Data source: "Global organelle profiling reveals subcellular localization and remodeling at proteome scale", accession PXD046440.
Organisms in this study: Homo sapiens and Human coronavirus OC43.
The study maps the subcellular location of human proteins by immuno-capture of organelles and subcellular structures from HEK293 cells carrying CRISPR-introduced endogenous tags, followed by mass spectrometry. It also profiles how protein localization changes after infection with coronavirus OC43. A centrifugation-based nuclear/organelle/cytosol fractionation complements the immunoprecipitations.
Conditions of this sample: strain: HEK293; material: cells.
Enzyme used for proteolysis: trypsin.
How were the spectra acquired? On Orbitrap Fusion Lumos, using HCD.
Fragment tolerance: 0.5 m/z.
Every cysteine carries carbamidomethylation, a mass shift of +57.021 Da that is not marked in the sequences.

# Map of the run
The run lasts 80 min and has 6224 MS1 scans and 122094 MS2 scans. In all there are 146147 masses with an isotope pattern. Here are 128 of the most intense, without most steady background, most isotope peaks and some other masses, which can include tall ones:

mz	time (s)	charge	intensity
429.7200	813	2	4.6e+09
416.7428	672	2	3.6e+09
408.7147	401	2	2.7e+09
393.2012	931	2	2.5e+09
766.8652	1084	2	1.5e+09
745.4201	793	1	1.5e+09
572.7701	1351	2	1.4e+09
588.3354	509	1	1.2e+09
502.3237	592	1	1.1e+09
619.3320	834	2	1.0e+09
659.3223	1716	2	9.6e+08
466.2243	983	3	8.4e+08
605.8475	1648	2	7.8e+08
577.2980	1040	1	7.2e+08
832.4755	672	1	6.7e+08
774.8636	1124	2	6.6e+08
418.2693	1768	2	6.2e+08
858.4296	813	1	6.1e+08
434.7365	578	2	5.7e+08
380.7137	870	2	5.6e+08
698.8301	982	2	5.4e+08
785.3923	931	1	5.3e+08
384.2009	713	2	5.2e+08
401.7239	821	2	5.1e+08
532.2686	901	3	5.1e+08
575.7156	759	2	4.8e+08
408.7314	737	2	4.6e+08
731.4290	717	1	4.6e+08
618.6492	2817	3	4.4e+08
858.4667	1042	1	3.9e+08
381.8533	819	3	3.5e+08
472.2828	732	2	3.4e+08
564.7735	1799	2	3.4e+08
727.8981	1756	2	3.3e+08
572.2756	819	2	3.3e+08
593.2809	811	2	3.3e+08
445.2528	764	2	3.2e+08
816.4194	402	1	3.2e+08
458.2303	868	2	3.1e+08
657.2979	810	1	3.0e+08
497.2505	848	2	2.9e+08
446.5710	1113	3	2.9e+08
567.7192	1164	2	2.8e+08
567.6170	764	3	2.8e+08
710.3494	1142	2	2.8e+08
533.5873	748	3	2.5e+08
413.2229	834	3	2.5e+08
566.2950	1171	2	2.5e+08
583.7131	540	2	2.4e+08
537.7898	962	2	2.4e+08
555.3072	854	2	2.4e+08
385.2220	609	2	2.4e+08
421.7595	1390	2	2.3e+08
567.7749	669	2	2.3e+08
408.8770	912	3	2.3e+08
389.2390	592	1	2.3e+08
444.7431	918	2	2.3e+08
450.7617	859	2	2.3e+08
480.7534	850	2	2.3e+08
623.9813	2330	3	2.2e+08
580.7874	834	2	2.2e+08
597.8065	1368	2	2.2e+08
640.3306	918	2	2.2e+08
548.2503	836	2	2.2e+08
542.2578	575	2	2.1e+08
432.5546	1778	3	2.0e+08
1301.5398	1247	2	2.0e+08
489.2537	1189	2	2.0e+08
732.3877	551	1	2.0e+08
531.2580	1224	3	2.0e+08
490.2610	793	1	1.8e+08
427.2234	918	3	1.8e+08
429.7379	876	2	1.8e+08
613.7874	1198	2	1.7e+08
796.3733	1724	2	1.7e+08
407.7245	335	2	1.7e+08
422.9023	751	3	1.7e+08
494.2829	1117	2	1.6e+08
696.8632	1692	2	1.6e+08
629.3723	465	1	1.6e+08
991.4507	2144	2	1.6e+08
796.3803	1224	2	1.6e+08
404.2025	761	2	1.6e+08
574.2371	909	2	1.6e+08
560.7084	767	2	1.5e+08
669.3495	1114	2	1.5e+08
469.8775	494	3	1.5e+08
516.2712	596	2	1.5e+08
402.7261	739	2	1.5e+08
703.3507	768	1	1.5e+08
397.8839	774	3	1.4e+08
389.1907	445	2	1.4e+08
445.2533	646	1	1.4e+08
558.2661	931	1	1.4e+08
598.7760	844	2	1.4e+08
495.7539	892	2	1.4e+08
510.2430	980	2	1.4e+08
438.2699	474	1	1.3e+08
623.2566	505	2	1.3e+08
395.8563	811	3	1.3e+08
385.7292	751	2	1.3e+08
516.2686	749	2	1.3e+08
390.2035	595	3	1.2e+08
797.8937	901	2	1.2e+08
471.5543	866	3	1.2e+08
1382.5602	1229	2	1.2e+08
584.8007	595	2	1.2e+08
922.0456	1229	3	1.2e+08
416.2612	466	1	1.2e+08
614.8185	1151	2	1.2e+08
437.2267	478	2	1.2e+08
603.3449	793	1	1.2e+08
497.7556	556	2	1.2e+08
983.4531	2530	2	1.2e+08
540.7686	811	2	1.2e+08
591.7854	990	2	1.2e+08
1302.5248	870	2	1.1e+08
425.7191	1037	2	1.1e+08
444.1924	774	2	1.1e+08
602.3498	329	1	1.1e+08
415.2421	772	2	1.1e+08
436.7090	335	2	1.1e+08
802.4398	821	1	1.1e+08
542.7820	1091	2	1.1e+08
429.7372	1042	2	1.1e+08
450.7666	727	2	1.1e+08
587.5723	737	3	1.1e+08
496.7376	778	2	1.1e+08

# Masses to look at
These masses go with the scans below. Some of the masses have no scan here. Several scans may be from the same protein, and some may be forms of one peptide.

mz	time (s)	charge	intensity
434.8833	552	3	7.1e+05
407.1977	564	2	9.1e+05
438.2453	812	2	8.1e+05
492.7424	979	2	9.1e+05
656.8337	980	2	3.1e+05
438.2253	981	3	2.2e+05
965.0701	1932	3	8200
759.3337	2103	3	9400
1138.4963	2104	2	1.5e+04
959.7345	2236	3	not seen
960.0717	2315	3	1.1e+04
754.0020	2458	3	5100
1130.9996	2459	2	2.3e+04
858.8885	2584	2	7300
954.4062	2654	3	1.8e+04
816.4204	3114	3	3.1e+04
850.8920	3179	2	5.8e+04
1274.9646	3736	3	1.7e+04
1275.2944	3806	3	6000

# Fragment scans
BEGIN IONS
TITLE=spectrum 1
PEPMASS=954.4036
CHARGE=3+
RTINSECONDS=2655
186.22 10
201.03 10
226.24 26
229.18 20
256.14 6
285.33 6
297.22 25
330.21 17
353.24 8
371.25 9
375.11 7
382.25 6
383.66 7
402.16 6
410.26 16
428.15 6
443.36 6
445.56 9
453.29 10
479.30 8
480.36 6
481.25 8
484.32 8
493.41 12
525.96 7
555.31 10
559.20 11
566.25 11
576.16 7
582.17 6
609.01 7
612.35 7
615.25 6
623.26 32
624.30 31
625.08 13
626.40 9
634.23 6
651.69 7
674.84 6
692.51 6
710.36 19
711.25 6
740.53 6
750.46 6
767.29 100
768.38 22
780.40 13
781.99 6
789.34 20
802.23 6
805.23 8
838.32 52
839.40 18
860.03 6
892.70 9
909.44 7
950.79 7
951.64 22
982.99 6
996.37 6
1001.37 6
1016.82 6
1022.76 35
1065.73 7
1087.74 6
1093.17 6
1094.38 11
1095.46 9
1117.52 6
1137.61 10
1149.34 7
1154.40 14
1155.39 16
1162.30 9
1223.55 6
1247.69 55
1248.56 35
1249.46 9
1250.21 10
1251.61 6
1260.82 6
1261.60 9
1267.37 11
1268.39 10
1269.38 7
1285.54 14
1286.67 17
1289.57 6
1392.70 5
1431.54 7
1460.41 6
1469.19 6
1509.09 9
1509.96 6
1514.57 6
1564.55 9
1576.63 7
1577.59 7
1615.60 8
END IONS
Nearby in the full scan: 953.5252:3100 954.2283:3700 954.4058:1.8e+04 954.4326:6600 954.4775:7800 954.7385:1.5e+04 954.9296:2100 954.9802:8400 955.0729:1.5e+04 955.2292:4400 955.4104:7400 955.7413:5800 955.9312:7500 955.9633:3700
Peptide: SSSSNLGADDGYMPMTPGAALAGSGSGSCR - very high, 99%
Fragment assignments:
479.30 y(4)+
566.25 y(5)+
623.26 y(6)+
710.36 y(7)+
767.29 y(8)+
838.32 y(9)+
951.64 y(10)+
1247.69 y(14)+
674.84 y(15)++
740.53 y(16)++
1576.63 y(17)+
789.34 y(17)++
410.26 b(9)++
1154.40 b(12)+
1285.54 b(13)+
559.20 b(6)-NH3+
1137.61 b(12)-NH3+
711.25 y(7)+ 13C
768.38 y(8)+ 13C
839.40 y(9)+ 13C
1248.56 y(14)+ 13C
1577.59 y(17)+ 13C

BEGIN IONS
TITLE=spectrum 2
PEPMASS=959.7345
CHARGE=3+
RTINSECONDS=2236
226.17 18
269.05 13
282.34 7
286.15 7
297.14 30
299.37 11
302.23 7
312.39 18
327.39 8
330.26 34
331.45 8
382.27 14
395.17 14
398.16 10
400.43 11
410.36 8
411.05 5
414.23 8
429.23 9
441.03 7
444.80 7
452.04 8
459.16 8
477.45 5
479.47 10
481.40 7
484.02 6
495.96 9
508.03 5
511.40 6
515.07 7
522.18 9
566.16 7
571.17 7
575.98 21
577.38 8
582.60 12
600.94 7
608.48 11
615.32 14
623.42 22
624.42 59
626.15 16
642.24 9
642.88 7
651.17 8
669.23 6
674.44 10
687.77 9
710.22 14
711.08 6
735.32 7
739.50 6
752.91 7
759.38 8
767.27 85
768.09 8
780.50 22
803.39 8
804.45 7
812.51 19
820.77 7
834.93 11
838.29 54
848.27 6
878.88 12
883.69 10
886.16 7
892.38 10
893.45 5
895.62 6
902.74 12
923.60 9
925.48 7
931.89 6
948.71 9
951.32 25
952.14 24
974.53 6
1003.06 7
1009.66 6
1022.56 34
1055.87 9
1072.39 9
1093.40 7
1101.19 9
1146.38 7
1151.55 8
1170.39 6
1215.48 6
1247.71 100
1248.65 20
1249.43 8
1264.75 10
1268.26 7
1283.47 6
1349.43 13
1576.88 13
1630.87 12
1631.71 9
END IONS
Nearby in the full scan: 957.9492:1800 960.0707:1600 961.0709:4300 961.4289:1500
Against scan 1, the neutral mass is about 15.99 Da heavier. Recurring here: scan 1's y(5)+, y(6)+, y(7)+, y(8)+, y(9)+, y(10)+, y(14)+ and y(17)+.
Peptide: SSSSNLGADDGYM(ox)PMTPGAALAGSGSGSCR - high, 85%; alternatively SSSSNLGADDGYMPM(ox)TPGAALAGSGSGSCR - very low, 5%
These differ only in where the modification sits.
Fragment assignments (top candidate):
566.16 y(5)+
623.42 y(6)+
710.22 y(7)+
767.27 y(8)+
838.29 y(9)+
951.32 y(10)+
1022.56 y(11)+
1093.40 y(12)+
1247.71 y(14)+
624.42 y(14)++
1576.88 y(17)+
1151.55 y(24)++
1055.87 b(22)++
615.32 b(7)-H2O+
1283.47 b(13)-H2O+
711.08 y(7)+ 13C
768.09 y(8)+ 13C
1248.65 y(14)+ 13C

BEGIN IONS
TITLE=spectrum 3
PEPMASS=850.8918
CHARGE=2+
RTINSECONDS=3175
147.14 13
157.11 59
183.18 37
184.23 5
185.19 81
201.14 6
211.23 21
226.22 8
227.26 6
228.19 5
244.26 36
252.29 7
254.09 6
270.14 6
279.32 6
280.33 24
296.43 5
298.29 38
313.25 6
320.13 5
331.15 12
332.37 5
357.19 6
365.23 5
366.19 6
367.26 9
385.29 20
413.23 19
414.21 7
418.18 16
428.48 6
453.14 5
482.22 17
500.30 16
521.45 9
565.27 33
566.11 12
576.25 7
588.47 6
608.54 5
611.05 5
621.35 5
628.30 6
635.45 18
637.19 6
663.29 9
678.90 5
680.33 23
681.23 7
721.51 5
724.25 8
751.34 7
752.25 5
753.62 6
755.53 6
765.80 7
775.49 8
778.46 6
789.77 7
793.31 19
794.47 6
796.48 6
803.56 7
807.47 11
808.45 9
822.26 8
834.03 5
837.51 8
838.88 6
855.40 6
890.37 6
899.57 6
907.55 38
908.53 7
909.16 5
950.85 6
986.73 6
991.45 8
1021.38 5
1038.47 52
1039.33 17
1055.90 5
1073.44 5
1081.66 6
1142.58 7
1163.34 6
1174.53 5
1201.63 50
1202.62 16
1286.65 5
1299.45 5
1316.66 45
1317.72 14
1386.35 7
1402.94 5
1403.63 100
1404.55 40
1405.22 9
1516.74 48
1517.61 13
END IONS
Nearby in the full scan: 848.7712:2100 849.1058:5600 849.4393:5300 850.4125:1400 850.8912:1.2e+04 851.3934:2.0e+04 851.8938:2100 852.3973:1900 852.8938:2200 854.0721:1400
Peptide: SPLSDYMNLDFSSPK - very high, 99%
Fragment assignments:
147.14 y(1)+
244.26 y(2)+
331.15 y(3)+
418.18 y(4)+
565.27 y(5)+
680.33 y(6)+
907.55 y(8)+
1038.47 y(9)+
1201.63 y(10)+
1316.66 y(11)+
1403.63 y(12)+
1516.74 y(13)+
807.47 y(14)++
185.19 b(2)+
298.29 b(3)+
385.29 b(4)+
500.30 b(5)+
663.29 b(6)+
226.22 y(2)-H2O+
313.25 y(3)-H2O+
775.49 y(7)-H2O+
280.33 b(3)-H2O+
367.26 b(4)-H2O+
482.22 b(5)-H2O+
157.11 a(2)+
270.14 a(3)+
357.19 a(4)+
635.45 a(6)+
566.11 y(5)+ 13C
681.23 y(6)+ 13C
1039.33 y(9)+ 13C
1202.62 y(10)+ 13C
1317.72 y(11)+ 13C
1404.55 y(12)+ 13C
1517.61 y(13)+ 13C

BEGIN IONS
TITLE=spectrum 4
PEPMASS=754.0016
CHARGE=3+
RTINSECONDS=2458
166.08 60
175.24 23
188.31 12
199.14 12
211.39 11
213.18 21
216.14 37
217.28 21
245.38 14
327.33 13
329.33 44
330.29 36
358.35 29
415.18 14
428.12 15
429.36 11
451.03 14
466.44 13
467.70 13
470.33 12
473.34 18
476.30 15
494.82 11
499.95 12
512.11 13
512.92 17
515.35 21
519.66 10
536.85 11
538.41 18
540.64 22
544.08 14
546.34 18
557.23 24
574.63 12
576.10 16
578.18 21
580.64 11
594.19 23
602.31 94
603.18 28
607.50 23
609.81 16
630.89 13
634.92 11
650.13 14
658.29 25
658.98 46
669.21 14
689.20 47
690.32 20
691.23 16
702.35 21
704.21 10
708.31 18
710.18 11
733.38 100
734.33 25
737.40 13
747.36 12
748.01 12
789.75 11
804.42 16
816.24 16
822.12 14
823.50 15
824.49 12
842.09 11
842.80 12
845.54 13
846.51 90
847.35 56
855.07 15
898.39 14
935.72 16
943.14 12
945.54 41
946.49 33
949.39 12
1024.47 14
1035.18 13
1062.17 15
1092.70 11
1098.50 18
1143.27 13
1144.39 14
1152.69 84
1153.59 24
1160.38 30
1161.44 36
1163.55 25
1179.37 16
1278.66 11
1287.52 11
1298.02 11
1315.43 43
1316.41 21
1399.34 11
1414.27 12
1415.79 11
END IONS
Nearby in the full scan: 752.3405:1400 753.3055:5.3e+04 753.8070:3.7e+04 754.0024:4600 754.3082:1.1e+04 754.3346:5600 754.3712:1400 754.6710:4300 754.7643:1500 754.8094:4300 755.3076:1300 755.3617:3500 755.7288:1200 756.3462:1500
Peptide: APYTCGGDSDQYVLMSSPVGR - very high, 99%
Fragment assignments:
175.24 y(1)+
166.08 y(3)++
515.35 y(5)+
602.31 y(6)+
733.38 y(7)+
846.51 y(8)+
945.54 y(9)+
473.34 y(9)++
1024.47 b(10)+
512.92 b(10)++
1315.43 b(12)+
658.29 b(12)++
415.18 b(4)-H2O+
689.20 b(7)-H2O+
603.18 y(6)+ 13C
690.32 b(7)-H2O+ 13C
734.33 y(7)+ 13C
847.35 y(8)+ 13C
1316.41 b(12)+ 13C

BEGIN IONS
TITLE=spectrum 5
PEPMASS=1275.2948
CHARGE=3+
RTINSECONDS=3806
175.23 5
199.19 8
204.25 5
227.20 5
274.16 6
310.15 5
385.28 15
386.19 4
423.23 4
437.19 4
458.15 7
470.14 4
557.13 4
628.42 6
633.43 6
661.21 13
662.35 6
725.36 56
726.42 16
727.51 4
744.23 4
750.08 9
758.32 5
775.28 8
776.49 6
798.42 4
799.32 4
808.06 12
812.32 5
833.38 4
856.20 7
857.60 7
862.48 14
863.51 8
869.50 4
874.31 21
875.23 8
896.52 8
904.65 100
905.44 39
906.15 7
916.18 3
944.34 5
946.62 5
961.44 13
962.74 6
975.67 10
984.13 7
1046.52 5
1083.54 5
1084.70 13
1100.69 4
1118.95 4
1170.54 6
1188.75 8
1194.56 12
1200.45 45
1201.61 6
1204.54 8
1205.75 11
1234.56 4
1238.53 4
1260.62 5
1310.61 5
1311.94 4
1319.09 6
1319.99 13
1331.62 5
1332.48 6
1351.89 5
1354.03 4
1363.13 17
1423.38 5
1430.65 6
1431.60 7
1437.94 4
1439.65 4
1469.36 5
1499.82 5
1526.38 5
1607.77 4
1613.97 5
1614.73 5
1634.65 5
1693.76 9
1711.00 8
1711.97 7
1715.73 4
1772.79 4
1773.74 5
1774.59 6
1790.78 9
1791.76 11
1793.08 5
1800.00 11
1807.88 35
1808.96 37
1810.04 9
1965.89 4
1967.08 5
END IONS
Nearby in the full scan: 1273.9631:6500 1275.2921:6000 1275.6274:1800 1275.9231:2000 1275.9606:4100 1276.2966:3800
Peptide: LLPN(deam)GDYLNVSPSDAVTTGTPPDFFSAALHPGGEPLR - low, 45%; alternatively LLPNGDYLN(deam)VSPSDAVTTGTPPDFFSAALHPGGEPLR - very low, 30%
These differ only in where the modification sits.
Fragment assignments (top candidate):
175.23 y(1)+
385.28 y(3)+
628.42 y(6)+
725.36 y(7)+
862.48 y(8)+
975.67 y(9)+
1046.52 y(10)+
1204.54 y(12)+
1351.89 y(13)+
750.08 y(14)++
1613.97 y(15)+
1711.00 y(16)+
1807.88 y(17)+
904.65 y(17)++
1965.89 y(19)+
1084.70 y(21)++
1319.09 y(26)++
1363.13 y(27)++
1469.36 y(29)++
227.20 b(2)+
869.50 b(8)-H2O+
1083.54 b(10)-NH3+
1170.54 b(11)-NH3+
199.19 a(2)+
1693.76 y(33)++ or y(16)-NH3+
386.19 y(3)+ 13C
726.42 y(7)+ 13C
863.51 y(8)+ 13C
1711.97 y(16)+ 13C
1808.96 y(17)+ 13C
1967.08 y(19)+ 13C

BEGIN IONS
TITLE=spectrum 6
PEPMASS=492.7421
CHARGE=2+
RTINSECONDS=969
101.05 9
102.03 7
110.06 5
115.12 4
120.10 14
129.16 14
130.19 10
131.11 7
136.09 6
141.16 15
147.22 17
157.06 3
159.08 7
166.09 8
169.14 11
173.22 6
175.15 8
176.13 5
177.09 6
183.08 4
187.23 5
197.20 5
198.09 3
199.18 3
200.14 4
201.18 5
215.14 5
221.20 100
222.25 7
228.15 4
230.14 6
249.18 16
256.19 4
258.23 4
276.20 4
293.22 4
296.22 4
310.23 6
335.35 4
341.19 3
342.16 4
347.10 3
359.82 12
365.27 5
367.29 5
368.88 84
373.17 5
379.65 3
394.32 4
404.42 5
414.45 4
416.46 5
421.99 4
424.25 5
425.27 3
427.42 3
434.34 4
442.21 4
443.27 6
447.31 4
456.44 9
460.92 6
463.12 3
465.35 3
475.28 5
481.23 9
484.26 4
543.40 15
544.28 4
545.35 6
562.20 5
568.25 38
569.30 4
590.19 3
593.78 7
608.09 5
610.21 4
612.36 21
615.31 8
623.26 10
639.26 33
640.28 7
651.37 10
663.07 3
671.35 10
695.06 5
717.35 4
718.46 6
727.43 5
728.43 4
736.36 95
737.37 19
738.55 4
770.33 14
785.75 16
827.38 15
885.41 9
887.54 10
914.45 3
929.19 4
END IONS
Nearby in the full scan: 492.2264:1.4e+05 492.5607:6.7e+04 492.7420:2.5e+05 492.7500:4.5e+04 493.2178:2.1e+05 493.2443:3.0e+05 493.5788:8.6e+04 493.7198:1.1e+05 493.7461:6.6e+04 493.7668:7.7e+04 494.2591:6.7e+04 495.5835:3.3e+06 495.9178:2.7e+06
Peptide: TFPASGGGYK - very high, 99%
Fragment assignments:
147.22 y(1)+
310.23 y(2)+
367.29 y(3)+
424.25 y(4)+
481.23 y(5)+
568.25 y(6)+
639.26 y(7)+
736.36 y(8)+
368.88 y(8)++
249.18 b(2)+
129.16 y(1)-H2O+
359.82 y(8)-H2O++
221.20 a(2)+
120.10 imm(F)
136.09 imm(Y)
569.30 y(6)+ 13C
640.28 y(7)+ 13C
737.37 y(8)+ 13C

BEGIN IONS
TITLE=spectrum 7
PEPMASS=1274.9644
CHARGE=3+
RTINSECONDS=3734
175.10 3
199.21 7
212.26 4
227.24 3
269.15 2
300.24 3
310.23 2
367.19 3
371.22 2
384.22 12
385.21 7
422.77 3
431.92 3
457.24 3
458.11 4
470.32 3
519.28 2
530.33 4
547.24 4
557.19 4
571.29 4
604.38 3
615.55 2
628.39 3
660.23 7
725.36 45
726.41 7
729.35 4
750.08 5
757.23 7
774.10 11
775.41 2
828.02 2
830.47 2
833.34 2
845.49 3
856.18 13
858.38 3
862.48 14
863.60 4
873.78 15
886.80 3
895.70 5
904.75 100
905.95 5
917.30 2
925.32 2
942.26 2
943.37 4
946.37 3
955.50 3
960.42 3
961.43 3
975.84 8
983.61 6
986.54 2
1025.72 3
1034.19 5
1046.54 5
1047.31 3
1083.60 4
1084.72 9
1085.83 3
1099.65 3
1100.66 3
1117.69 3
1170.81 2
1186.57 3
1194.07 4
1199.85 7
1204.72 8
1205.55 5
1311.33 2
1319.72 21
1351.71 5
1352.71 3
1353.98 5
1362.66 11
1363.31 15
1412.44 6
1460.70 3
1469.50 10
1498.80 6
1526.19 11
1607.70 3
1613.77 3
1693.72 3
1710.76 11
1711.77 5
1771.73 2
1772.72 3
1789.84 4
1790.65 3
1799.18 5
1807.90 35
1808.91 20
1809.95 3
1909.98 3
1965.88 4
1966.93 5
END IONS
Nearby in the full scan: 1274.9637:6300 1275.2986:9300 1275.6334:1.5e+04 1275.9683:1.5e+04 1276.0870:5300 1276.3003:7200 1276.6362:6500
Peptide: LLPNGDYLNVSPSDAVTTGTPPDFFSAALHPGGEPLR - very high, 99%
Fragment assignments:
175.10 y(1)+
571.29 y(5)+
628.39 y(6)+
725.36 y(7)+
862.48 y(8)+
1046.54 y(10)+
1117.69 y(11)+
1204.72 y(12)+
1351.71 y(13)+
1498.80 y(14)+
1613.77 y(15)+
1710.76 y(16)+
856.18 y(16)++
1807.90 y(17)+
904.75 y(17)++
1965.88 y(19)+
1034.19 y(20)++
1084.72 y(21)++
1362.66 y(27)++
1412.44 y(28)++
1469.50 y(29)++
1526.19 y(30)++
227.24 b(2)+
367.19 y(3)-H2O+
774.10 y(23)-H2O+++
199.21 a(2)+
726.41 y(7)+ 13C
863.60 y(8)+ 13C
1205.55 y(12)+ 13C
1711.77 y(16)+ 13C
1808.91 y(17)+ 13C
1966.93 y(19)+ 13C

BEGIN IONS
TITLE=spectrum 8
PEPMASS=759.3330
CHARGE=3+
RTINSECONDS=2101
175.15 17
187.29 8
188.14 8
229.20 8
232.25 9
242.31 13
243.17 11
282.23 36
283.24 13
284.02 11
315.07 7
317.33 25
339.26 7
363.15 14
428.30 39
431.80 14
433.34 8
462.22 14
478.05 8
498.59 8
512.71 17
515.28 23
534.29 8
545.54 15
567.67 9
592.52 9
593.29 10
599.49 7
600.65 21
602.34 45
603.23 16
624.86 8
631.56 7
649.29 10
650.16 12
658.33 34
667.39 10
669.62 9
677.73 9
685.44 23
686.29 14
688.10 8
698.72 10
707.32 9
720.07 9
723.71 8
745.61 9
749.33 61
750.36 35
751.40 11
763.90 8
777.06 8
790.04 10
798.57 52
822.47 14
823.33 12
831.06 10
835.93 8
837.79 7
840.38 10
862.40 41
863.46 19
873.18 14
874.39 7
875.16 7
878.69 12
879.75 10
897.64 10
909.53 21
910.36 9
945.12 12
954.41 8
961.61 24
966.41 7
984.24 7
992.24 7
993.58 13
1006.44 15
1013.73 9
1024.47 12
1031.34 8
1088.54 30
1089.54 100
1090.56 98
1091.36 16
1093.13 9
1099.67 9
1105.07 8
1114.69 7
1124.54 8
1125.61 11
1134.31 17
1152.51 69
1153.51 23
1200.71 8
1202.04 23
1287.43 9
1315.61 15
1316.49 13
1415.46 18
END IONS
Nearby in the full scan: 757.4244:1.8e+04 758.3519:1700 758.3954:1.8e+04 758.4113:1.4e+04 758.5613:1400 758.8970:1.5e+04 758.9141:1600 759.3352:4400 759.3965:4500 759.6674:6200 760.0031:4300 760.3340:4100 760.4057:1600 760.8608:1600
Against scan 4, the neutral mass is about 15.99 Da heavier. Shared peaks include that scan's b(10)+, b(10)++, b(12)+, b(12)++, y(1)+, y(5)+ and y(6)+. Shifted by that mass: scan 4's y(7)+ to 749.33, y(8)+ to 862.40, y(9)+ to 961.61.
Peptide: APYTCGGDSDQYVLM(ox)SSPVGR - very high, 99%
Fragment assignments:
175.15 y(1)+
232.25 y(2)+
428.30 y(4)+
515.28 y(5)+
602.34 y(6)+
749.33 y(7)+
862.40 y(8)+
431.80 y(8)++
961.61 y(9)+
1124.54 y(10)+
433.34 b(4)+
593.29 b(5)+
650.16 b(6)+
707.32 b(7)+
822.47 b(8)+
909.53 b(9)+
1024.47 b(10)+
512.71 b(10)++
1152.51 b(11)+
1315.61 b(12)+
658.33 b(12)++
837.79 b(15)++
603.23 y(6)+ 13C
750.36 y(7)+ 13C
863.46 y(8)+ 13C
910.36 b(9)+ 13C
1153.51 b(11)+ 13C
1316.49 b(12)+ 13C

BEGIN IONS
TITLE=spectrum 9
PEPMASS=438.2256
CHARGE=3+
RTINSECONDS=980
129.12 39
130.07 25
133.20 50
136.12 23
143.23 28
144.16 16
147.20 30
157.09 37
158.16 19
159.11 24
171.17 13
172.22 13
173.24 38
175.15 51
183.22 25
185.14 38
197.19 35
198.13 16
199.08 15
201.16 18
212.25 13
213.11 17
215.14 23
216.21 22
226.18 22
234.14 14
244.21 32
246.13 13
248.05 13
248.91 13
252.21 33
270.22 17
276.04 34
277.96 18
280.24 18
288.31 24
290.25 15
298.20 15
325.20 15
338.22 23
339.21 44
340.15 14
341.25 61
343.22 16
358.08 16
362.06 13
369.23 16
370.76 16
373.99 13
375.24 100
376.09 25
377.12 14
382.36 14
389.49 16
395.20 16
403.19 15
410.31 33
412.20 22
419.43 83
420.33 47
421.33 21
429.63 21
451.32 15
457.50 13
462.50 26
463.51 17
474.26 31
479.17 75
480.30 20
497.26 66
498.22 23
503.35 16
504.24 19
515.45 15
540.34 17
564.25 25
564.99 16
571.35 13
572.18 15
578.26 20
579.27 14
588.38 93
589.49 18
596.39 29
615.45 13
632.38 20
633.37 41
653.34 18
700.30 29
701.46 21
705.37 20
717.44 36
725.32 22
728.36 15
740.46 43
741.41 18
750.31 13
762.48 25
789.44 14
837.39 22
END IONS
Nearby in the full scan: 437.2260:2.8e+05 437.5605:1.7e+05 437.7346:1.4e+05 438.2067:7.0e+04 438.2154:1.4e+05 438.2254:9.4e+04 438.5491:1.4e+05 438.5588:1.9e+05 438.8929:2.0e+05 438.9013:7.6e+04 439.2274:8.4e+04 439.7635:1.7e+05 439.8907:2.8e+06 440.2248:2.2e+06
Peptide: HNSASVENVSLR - very high, 99%
Fragment assignments:
175.15 y(1)+
288.31 y(2)+
375.24 y(3)+
474.26 y(4)+
588.38 y(5)+
717.44 y(6)+
252.21 b(2)+
339.21 b(3)+
410.31 b(4)+
497.26 b(5)+
596.39 b(6)+
725.32 b(7)+
270.22 y(2)-H2O+
571.35 y(5)-NH3+
234.14 b(2)-H2O+
376.09 y(3)+ 13C
498.22 b(5)+ 13C
589.49 y(5)+ 13C

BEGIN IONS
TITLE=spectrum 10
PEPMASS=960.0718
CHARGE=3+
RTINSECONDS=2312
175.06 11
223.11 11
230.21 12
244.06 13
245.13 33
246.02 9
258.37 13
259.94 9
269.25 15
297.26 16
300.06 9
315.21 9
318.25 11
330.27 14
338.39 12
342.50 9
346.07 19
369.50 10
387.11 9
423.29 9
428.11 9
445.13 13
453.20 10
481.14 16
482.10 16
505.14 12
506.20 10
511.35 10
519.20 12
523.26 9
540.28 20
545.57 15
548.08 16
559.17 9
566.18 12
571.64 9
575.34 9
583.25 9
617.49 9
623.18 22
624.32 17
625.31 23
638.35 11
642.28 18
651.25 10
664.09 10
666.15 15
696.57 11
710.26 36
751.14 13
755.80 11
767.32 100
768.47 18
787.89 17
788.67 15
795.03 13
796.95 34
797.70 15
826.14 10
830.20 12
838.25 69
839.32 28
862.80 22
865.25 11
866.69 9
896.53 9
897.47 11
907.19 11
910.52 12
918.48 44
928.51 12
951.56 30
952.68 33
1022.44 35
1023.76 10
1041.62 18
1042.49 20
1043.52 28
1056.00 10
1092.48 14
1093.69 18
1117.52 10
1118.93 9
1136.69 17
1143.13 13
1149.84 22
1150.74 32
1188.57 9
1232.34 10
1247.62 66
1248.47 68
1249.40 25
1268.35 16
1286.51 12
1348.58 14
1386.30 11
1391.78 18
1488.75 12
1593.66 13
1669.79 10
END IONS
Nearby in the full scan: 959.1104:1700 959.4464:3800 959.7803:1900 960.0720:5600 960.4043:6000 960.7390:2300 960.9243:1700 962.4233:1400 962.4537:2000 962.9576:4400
Peptide: SSSSNLGADDGYM(ox)PMTPGAALAGSGSGSCR with an M+1 precursor - moderate, 65%; alternatively SSSSNLGADDGYMPM(ox)TPGAALAGSGSGSCR with an M+1 precursor - very low, 25%
These differ only in where the modification sits.
Fragment assignments (top candidate):
566.18 y(5)+
623.18 y(6)+
710.26 y(7)+
767.32 y(8)+
838.25 y(9)+
951.56 y(10)+
1022.44 y(11)+
1093.69 y(12)+
1150.74 y(13)+
1247.62 y(14)+
1348.58 y(15)+
928.51 b(19)++
1056.00 b(22)++
244.06 b(3)-H2O+
445.13 b(5)-H2O+
559.17 b(6)-NH3+
175.06 y(1)+ or b(2)+
768.47 y(8)+ 13C
839.32 y(9)+ 13C

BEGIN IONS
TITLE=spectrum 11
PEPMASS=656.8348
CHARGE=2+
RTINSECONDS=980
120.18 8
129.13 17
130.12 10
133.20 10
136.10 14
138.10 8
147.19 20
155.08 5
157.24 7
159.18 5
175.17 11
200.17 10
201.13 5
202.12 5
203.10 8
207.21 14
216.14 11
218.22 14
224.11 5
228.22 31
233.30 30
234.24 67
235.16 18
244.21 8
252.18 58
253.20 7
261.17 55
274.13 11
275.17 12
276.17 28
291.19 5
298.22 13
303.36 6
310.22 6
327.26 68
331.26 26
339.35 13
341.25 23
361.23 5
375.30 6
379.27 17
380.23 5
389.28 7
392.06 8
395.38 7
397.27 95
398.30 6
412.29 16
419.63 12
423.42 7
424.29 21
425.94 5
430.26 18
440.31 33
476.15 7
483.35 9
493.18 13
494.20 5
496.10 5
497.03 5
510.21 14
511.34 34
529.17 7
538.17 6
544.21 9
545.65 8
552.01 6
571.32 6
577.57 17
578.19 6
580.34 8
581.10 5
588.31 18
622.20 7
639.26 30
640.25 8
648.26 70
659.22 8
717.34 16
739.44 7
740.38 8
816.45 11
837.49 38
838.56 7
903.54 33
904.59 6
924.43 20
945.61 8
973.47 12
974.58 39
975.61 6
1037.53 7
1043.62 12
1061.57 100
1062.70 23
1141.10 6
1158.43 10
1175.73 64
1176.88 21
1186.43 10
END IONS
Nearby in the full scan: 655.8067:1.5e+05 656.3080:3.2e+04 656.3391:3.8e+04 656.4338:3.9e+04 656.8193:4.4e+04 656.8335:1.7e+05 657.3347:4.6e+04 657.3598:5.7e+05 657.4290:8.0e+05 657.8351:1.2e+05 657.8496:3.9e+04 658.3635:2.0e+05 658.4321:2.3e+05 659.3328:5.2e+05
The same neutral mass as scan 9, at another charge and at about the same time. The peaks in common include that scan's b(2)+, y(1)+, y(3)+ and y(6)+.
Peptide: HNSASVENVSLR - very high, 99%
Fragment assignments:
175.17 y(1)+
375.30 y(3)+
717.34 y(6)+
816.45 y(7)+
903.54 y(8)+
974.58 y(9)+
1061.57 y(10)+
1175.73 y(11)+
252.18 b(2)+
157.24 y(1)-H2O+
571.32 y(5)-NH3+
1043.62 y(10)-H2O+
224.11 a(2)+
588.31 y(5)+ or y(11)++
648.26 precursor-H2O++
904.59 y(8)+ 13C
975.61 y(9)+ 13C
1062.70 y(10)+ 13C
1176.88 y(11)+ 13C

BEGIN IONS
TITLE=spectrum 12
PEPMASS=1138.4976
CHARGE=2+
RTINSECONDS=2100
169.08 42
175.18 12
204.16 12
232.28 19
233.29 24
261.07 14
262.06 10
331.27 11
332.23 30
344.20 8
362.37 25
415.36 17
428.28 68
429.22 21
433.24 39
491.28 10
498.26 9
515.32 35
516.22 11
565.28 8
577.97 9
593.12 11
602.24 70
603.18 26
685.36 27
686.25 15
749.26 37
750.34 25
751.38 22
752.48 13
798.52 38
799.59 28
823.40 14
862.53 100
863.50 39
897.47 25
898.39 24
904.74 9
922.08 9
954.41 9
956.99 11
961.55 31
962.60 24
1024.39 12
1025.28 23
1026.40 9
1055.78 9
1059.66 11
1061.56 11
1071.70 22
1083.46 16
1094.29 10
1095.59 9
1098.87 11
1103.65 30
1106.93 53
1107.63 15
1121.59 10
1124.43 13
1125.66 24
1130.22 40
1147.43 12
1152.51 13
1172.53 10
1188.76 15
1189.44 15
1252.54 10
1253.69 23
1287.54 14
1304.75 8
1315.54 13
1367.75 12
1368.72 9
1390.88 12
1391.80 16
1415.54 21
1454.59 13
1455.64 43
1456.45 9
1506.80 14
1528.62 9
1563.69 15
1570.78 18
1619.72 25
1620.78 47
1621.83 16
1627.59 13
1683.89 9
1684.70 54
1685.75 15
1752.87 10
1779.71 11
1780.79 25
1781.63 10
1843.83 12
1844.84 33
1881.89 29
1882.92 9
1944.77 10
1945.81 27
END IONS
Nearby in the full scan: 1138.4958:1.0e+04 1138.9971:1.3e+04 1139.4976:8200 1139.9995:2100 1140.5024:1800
The same neutral mass as scan 8, in a different charge state and at about the same time. Recurring here: scan 8's y(1)+, y(2)+, y(4)+, y(5)+, y(6)+, y(7)+, y(8)+ and y(9)+.
Peptide: APYTCGGDSDQYVLM(ox)SSPVGR - very high, 99%
Fragment assignments:
175.18 y(1)+
232.28 y(2)+
331.27 y(3)+
428.28 y(4)+
515.32 y(5)+
602.24 y(6)+
749.26 y(7)+
862.53 y(8)+
961.55 y(9)+
1252.54 y(11)+
1367.75 y(12)+
1454.59 y(13)+
1683.89 y(16)+
1843.83 y(17)+
1944.77 y(18)+
169.08 b(2)+
332.23 b(3)+
433.24 b(4)+
593.12 b(5)+
1024.39 b(10)+
1152.51 b(11)+
1315.54 b(12)+
1945.81 b(18)+
498.26 y(5)-NH3+
565.28 a(5)+
1287.54 a(12)+
1124.43 a(11)+ or y(10)+
429.22 y(4)+ 13C
516.22 y(5)+ 13C
603.18 y(6)+ 13C
863.50 y(8)+ 13C
1368.72 y(12)+ 13C

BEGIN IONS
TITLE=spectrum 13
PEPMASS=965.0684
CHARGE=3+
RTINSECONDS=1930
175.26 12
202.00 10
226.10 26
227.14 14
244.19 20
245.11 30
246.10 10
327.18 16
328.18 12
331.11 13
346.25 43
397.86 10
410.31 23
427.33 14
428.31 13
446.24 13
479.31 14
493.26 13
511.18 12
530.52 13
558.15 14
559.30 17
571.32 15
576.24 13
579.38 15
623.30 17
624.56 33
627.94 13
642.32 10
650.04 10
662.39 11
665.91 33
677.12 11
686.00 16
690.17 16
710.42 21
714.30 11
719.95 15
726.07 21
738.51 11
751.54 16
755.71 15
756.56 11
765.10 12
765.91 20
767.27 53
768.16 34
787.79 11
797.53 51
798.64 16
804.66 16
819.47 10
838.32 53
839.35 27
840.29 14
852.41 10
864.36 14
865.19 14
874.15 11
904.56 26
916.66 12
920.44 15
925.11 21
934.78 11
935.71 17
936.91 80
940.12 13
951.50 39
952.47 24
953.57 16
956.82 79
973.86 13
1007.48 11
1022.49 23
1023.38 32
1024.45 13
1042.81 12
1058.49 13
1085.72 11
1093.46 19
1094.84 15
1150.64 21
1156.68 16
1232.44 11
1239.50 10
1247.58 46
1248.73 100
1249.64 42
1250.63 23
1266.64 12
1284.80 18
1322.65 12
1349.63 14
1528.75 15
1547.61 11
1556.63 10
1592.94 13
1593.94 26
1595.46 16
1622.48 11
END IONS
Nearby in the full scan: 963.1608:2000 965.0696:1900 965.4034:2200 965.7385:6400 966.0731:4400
Compared with scan 2, the neutral mass is about 16.00 Da heavier. Recurring here: that scan's y(7)+, y(8)+, y(9)+, y(10)+, y(11)+, y(12)+, y(14)+ and y(14)++.
Peptide: SSSSNLGADDGYM(ox)PM(ox)TPGAALAGSGSGSCR - very high, 99%
Fragment assignments:
479.31 y(4)+
623.30 y(6)+
710.42 y(7)+
767.27 y(8)+
838.32 y(9)+
951.50 y(10)+
1022.49 y(11)+
1093.46 y(12)+
1247.58 y(14)+
624.56 y(14)++
576.24 b(6)+
819.47 b(9)+
665.91 y(15)-H2O++
331.11 b(4)-H2O+
1150.64 y(13)+ or y(24)-H2O++
768.16 y(8)+ 13C
839.35 y(9)+ 13C
952.47 y(10)+ 13C

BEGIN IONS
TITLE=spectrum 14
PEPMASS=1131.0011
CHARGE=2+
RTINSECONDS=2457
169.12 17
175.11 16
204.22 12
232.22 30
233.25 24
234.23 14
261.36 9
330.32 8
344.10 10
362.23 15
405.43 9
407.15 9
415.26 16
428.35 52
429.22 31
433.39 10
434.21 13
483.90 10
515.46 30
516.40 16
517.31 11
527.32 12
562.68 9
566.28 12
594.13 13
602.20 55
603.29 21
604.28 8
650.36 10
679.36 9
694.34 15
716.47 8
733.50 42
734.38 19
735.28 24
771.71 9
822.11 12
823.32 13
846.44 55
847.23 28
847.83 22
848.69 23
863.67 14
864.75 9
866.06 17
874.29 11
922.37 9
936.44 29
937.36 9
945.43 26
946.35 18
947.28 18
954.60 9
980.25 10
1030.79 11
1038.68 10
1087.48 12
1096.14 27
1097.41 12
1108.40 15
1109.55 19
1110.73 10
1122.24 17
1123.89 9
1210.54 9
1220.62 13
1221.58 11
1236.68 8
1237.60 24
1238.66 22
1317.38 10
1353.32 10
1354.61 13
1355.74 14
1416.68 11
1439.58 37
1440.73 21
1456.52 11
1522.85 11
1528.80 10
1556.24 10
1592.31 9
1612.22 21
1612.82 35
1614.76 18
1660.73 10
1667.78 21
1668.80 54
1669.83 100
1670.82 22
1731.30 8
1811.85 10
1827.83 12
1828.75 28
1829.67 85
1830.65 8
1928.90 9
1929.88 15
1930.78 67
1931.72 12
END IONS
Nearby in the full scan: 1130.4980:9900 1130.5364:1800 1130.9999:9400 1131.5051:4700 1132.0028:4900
Relative to scan 4, this peptide measures about 1.00 Da heavier. The peaks in common include scan 4's y(1)+, y(5)+, y(6)+, y(7)+, y(8)+ and y(9)+.
Peptide: APYTCGGDSDQ(deam)YVLMSSPVGR - high, 85%
Fragment assignments:
175.11 y(1)+
232.22 y(2)+
428.35 y(4)+
515.46 y(5)+
602.20 y(6)+
733.50 y(7)+
846.44 y(8)+
945.43 y(9)+
1108.40 y(10)+
1237.60 y(11)+
1439.58 y(13)+
1668.80 y(16)+
1828.75 y(17)+
1929.88 y(18)+
169.12 b(2)+
433.39 b(4)+
650.36 b(6)+
822.11 b(8)+
1528.80 b(14)+
1930.78 b(18)+
1220.62 y(11)-NH3+
415.26 b(4)-H2O+
679.36 a(7)+
1122.24 precursor-H2O++
603.29 y(6)+ 13C
734.38 y(7)+ 13C
946.35 y(9)+ 13C
1221.58 y(11)-NH3+ 13C
1238.66 y(11)+ 13C
1440.73 y(13)+ 13C
1931.72 b(18)+ 13C

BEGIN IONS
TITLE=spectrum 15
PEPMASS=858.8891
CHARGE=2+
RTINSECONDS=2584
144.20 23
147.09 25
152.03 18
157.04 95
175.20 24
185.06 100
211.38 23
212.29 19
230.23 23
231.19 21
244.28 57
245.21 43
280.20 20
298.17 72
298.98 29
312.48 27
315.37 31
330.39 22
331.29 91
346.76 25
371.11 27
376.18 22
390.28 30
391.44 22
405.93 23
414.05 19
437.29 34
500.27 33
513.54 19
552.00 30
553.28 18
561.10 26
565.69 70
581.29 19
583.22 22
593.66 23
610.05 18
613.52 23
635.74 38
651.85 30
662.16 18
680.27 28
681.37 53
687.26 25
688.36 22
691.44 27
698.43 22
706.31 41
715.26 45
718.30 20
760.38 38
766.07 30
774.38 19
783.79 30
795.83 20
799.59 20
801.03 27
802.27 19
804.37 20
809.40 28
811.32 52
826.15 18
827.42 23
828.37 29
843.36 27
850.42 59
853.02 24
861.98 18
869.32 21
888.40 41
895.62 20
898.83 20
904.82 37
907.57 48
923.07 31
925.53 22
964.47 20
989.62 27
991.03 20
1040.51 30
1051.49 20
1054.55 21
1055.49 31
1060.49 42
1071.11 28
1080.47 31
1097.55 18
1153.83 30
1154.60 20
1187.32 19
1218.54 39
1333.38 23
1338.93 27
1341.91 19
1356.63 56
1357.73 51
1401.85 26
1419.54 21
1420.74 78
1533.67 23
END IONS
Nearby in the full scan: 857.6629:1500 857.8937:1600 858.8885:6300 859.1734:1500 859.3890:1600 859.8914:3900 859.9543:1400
Against scan 3, the neutral mass is about 15.99 Da heavier. The peaks in common include scan 3's b(2)+, b(3)+, b(5)+, y(1)+, y(2)+, y(3)+, y(6)+ and y(8)+. Moved by the same mass: scan 3's y(9)+ to 1054.55, y(12)+ to 1419.54.
Peptide: SPLSDYM(ox)NLDFSSPK - very high, 99%
Fragment assignments:
147.09 y(1)+
244.28 y(2)+
331.29 y(3)+
680.27 y(6)+
907.57 y(8)+
1054.55 y(9)+
1419.54 y(12)+
185.06 b(2)+
298.17 b(3)+
500.27 b(5)+
280.20 b(3)-H2O+
157.04 a(2)+

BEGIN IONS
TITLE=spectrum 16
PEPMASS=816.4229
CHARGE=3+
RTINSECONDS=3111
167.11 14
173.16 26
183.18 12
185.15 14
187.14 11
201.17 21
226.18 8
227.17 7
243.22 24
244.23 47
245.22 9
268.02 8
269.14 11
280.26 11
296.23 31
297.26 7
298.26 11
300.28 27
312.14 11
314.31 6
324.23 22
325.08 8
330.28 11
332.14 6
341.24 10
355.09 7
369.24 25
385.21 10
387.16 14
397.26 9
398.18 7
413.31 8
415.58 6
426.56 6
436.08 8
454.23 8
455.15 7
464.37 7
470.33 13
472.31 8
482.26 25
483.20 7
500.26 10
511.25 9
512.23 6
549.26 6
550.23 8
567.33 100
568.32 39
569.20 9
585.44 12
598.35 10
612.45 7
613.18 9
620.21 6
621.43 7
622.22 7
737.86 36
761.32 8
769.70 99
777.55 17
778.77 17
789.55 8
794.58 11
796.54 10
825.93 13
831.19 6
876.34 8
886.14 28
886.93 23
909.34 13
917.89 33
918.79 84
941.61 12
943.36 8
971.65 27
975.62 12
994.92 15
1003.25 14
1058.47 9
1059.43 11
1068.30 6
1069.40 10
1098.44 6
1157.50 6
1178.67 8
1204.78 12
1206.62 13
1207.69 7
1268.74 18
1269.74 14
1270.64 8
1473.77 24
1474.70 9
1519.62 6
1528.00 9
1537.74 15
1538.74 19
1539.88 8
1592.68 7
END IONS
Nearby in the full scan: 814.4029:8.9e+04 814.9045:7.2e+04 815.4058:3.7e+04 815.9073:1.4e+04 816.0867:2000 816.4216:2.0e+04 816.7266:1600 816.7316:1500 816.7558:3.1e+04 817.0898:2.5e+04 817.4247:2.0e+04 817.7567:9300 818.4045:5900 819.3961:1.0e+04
Peptide: LSLEGLPSLPSM(ox)HEYPLPPEPK - very high, 99%
Fragment assignments:
244.23 y(2)+
187.14 y(3)++
470.33 y(4)+
567.33 y(5)+
777.55 y(7)+
1206.62 y(10)+
1537.74 y(13)+
769.70 y(13)++
825.93 y(14)++
917.89 y(16)++
1003.25 y(18)++
778.77 y(21)+++
201.17 b(2)+
314.31 b(3)+
500.26 b(5)+
621.43 b(12)++
226.18 y(2)-H2O+
549.26 y(5)-H2O+
550.23 y(5)-NH3+
183.18 b(2)-H2O+
296.23 b(3)-H2O+
482.26 b(5)-H2O+
173.16 a(2)+
472.31 a(5)+
585.44 a(6)+
483.20 b(5)-H2O+ 13C
568.32 y(5)+ 13C
1207.69 y(10)+ 13C

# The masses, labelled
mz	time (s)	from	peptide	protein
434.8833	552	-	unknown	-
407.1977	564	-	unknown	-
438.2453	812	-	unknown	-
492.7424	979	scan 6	TFPASGGGYK	IRS2
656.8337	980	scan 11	HNSASVENVSLR	IRS2
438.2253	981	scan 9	HNSASVENVSLR	IRS2
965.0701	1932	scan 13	SSSSNLGADDGYM(ox)PM(ox)TPGAALAGSGSGSCR	IRS2
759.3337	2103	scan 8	APYTCGGDSDQYVLM(ox)SSPVGR	IRS2
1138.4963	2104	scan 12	APYTCGGDSDQYVLM(ox)SSPVGR	IRS2
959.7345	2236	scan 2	SSSSNLGADDGYM(ox)PMTPGAALAGSGSGSCR (site uncertain)	IRS2
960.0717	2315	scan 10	SSSSNLGADDGYM(ox)PMTPGAALAGSGSGSCR with an M+1 precursor (site uncertain)	IRS2
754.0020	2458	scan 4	APYTCGGDSDQYVLMSSPVGR	IRS2
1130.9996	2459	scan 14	APYTCGGDSDQ(deam)YVLMSSPVGR	IRS2
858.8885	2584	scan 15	SPLSDYM(ox)NLDFSSPK	IRS2
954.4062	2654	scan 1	SSSSNLGADDGYMPMTPGAALAGSGSGSCR	IRS2
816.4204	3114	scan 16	LSLEGLPSLPSM(ox)HEYPLPPEPK	IRS2
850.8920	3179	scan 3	SPLSDYMNLDFSSPK	IRS2
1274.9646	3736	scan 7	LLPNGDYLNVSPSDAVTTGTPPDFFSAALHPGGEPLR	IRS2
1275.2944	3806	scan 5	LLPN(deam)GDYLNVSPSDAVTTGTPPDFFSAALHPGGEPLR (only a guess)	IRS2, if the peptide is right

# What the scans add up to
- Scans 1, 2, 3, 4, 6, 7, 8, 9, 10, 11, 12, 13, 14, 15 and 16: 7 peptides of Insulin receptor substrate 2 (IRS2, Q9Y4H2). These scans cover residues 642-671, 719-728, 760-796, 812-832, 893-914, 973-987 and 1172-1183 of its 1338 residues. Scan 5 may belong here too.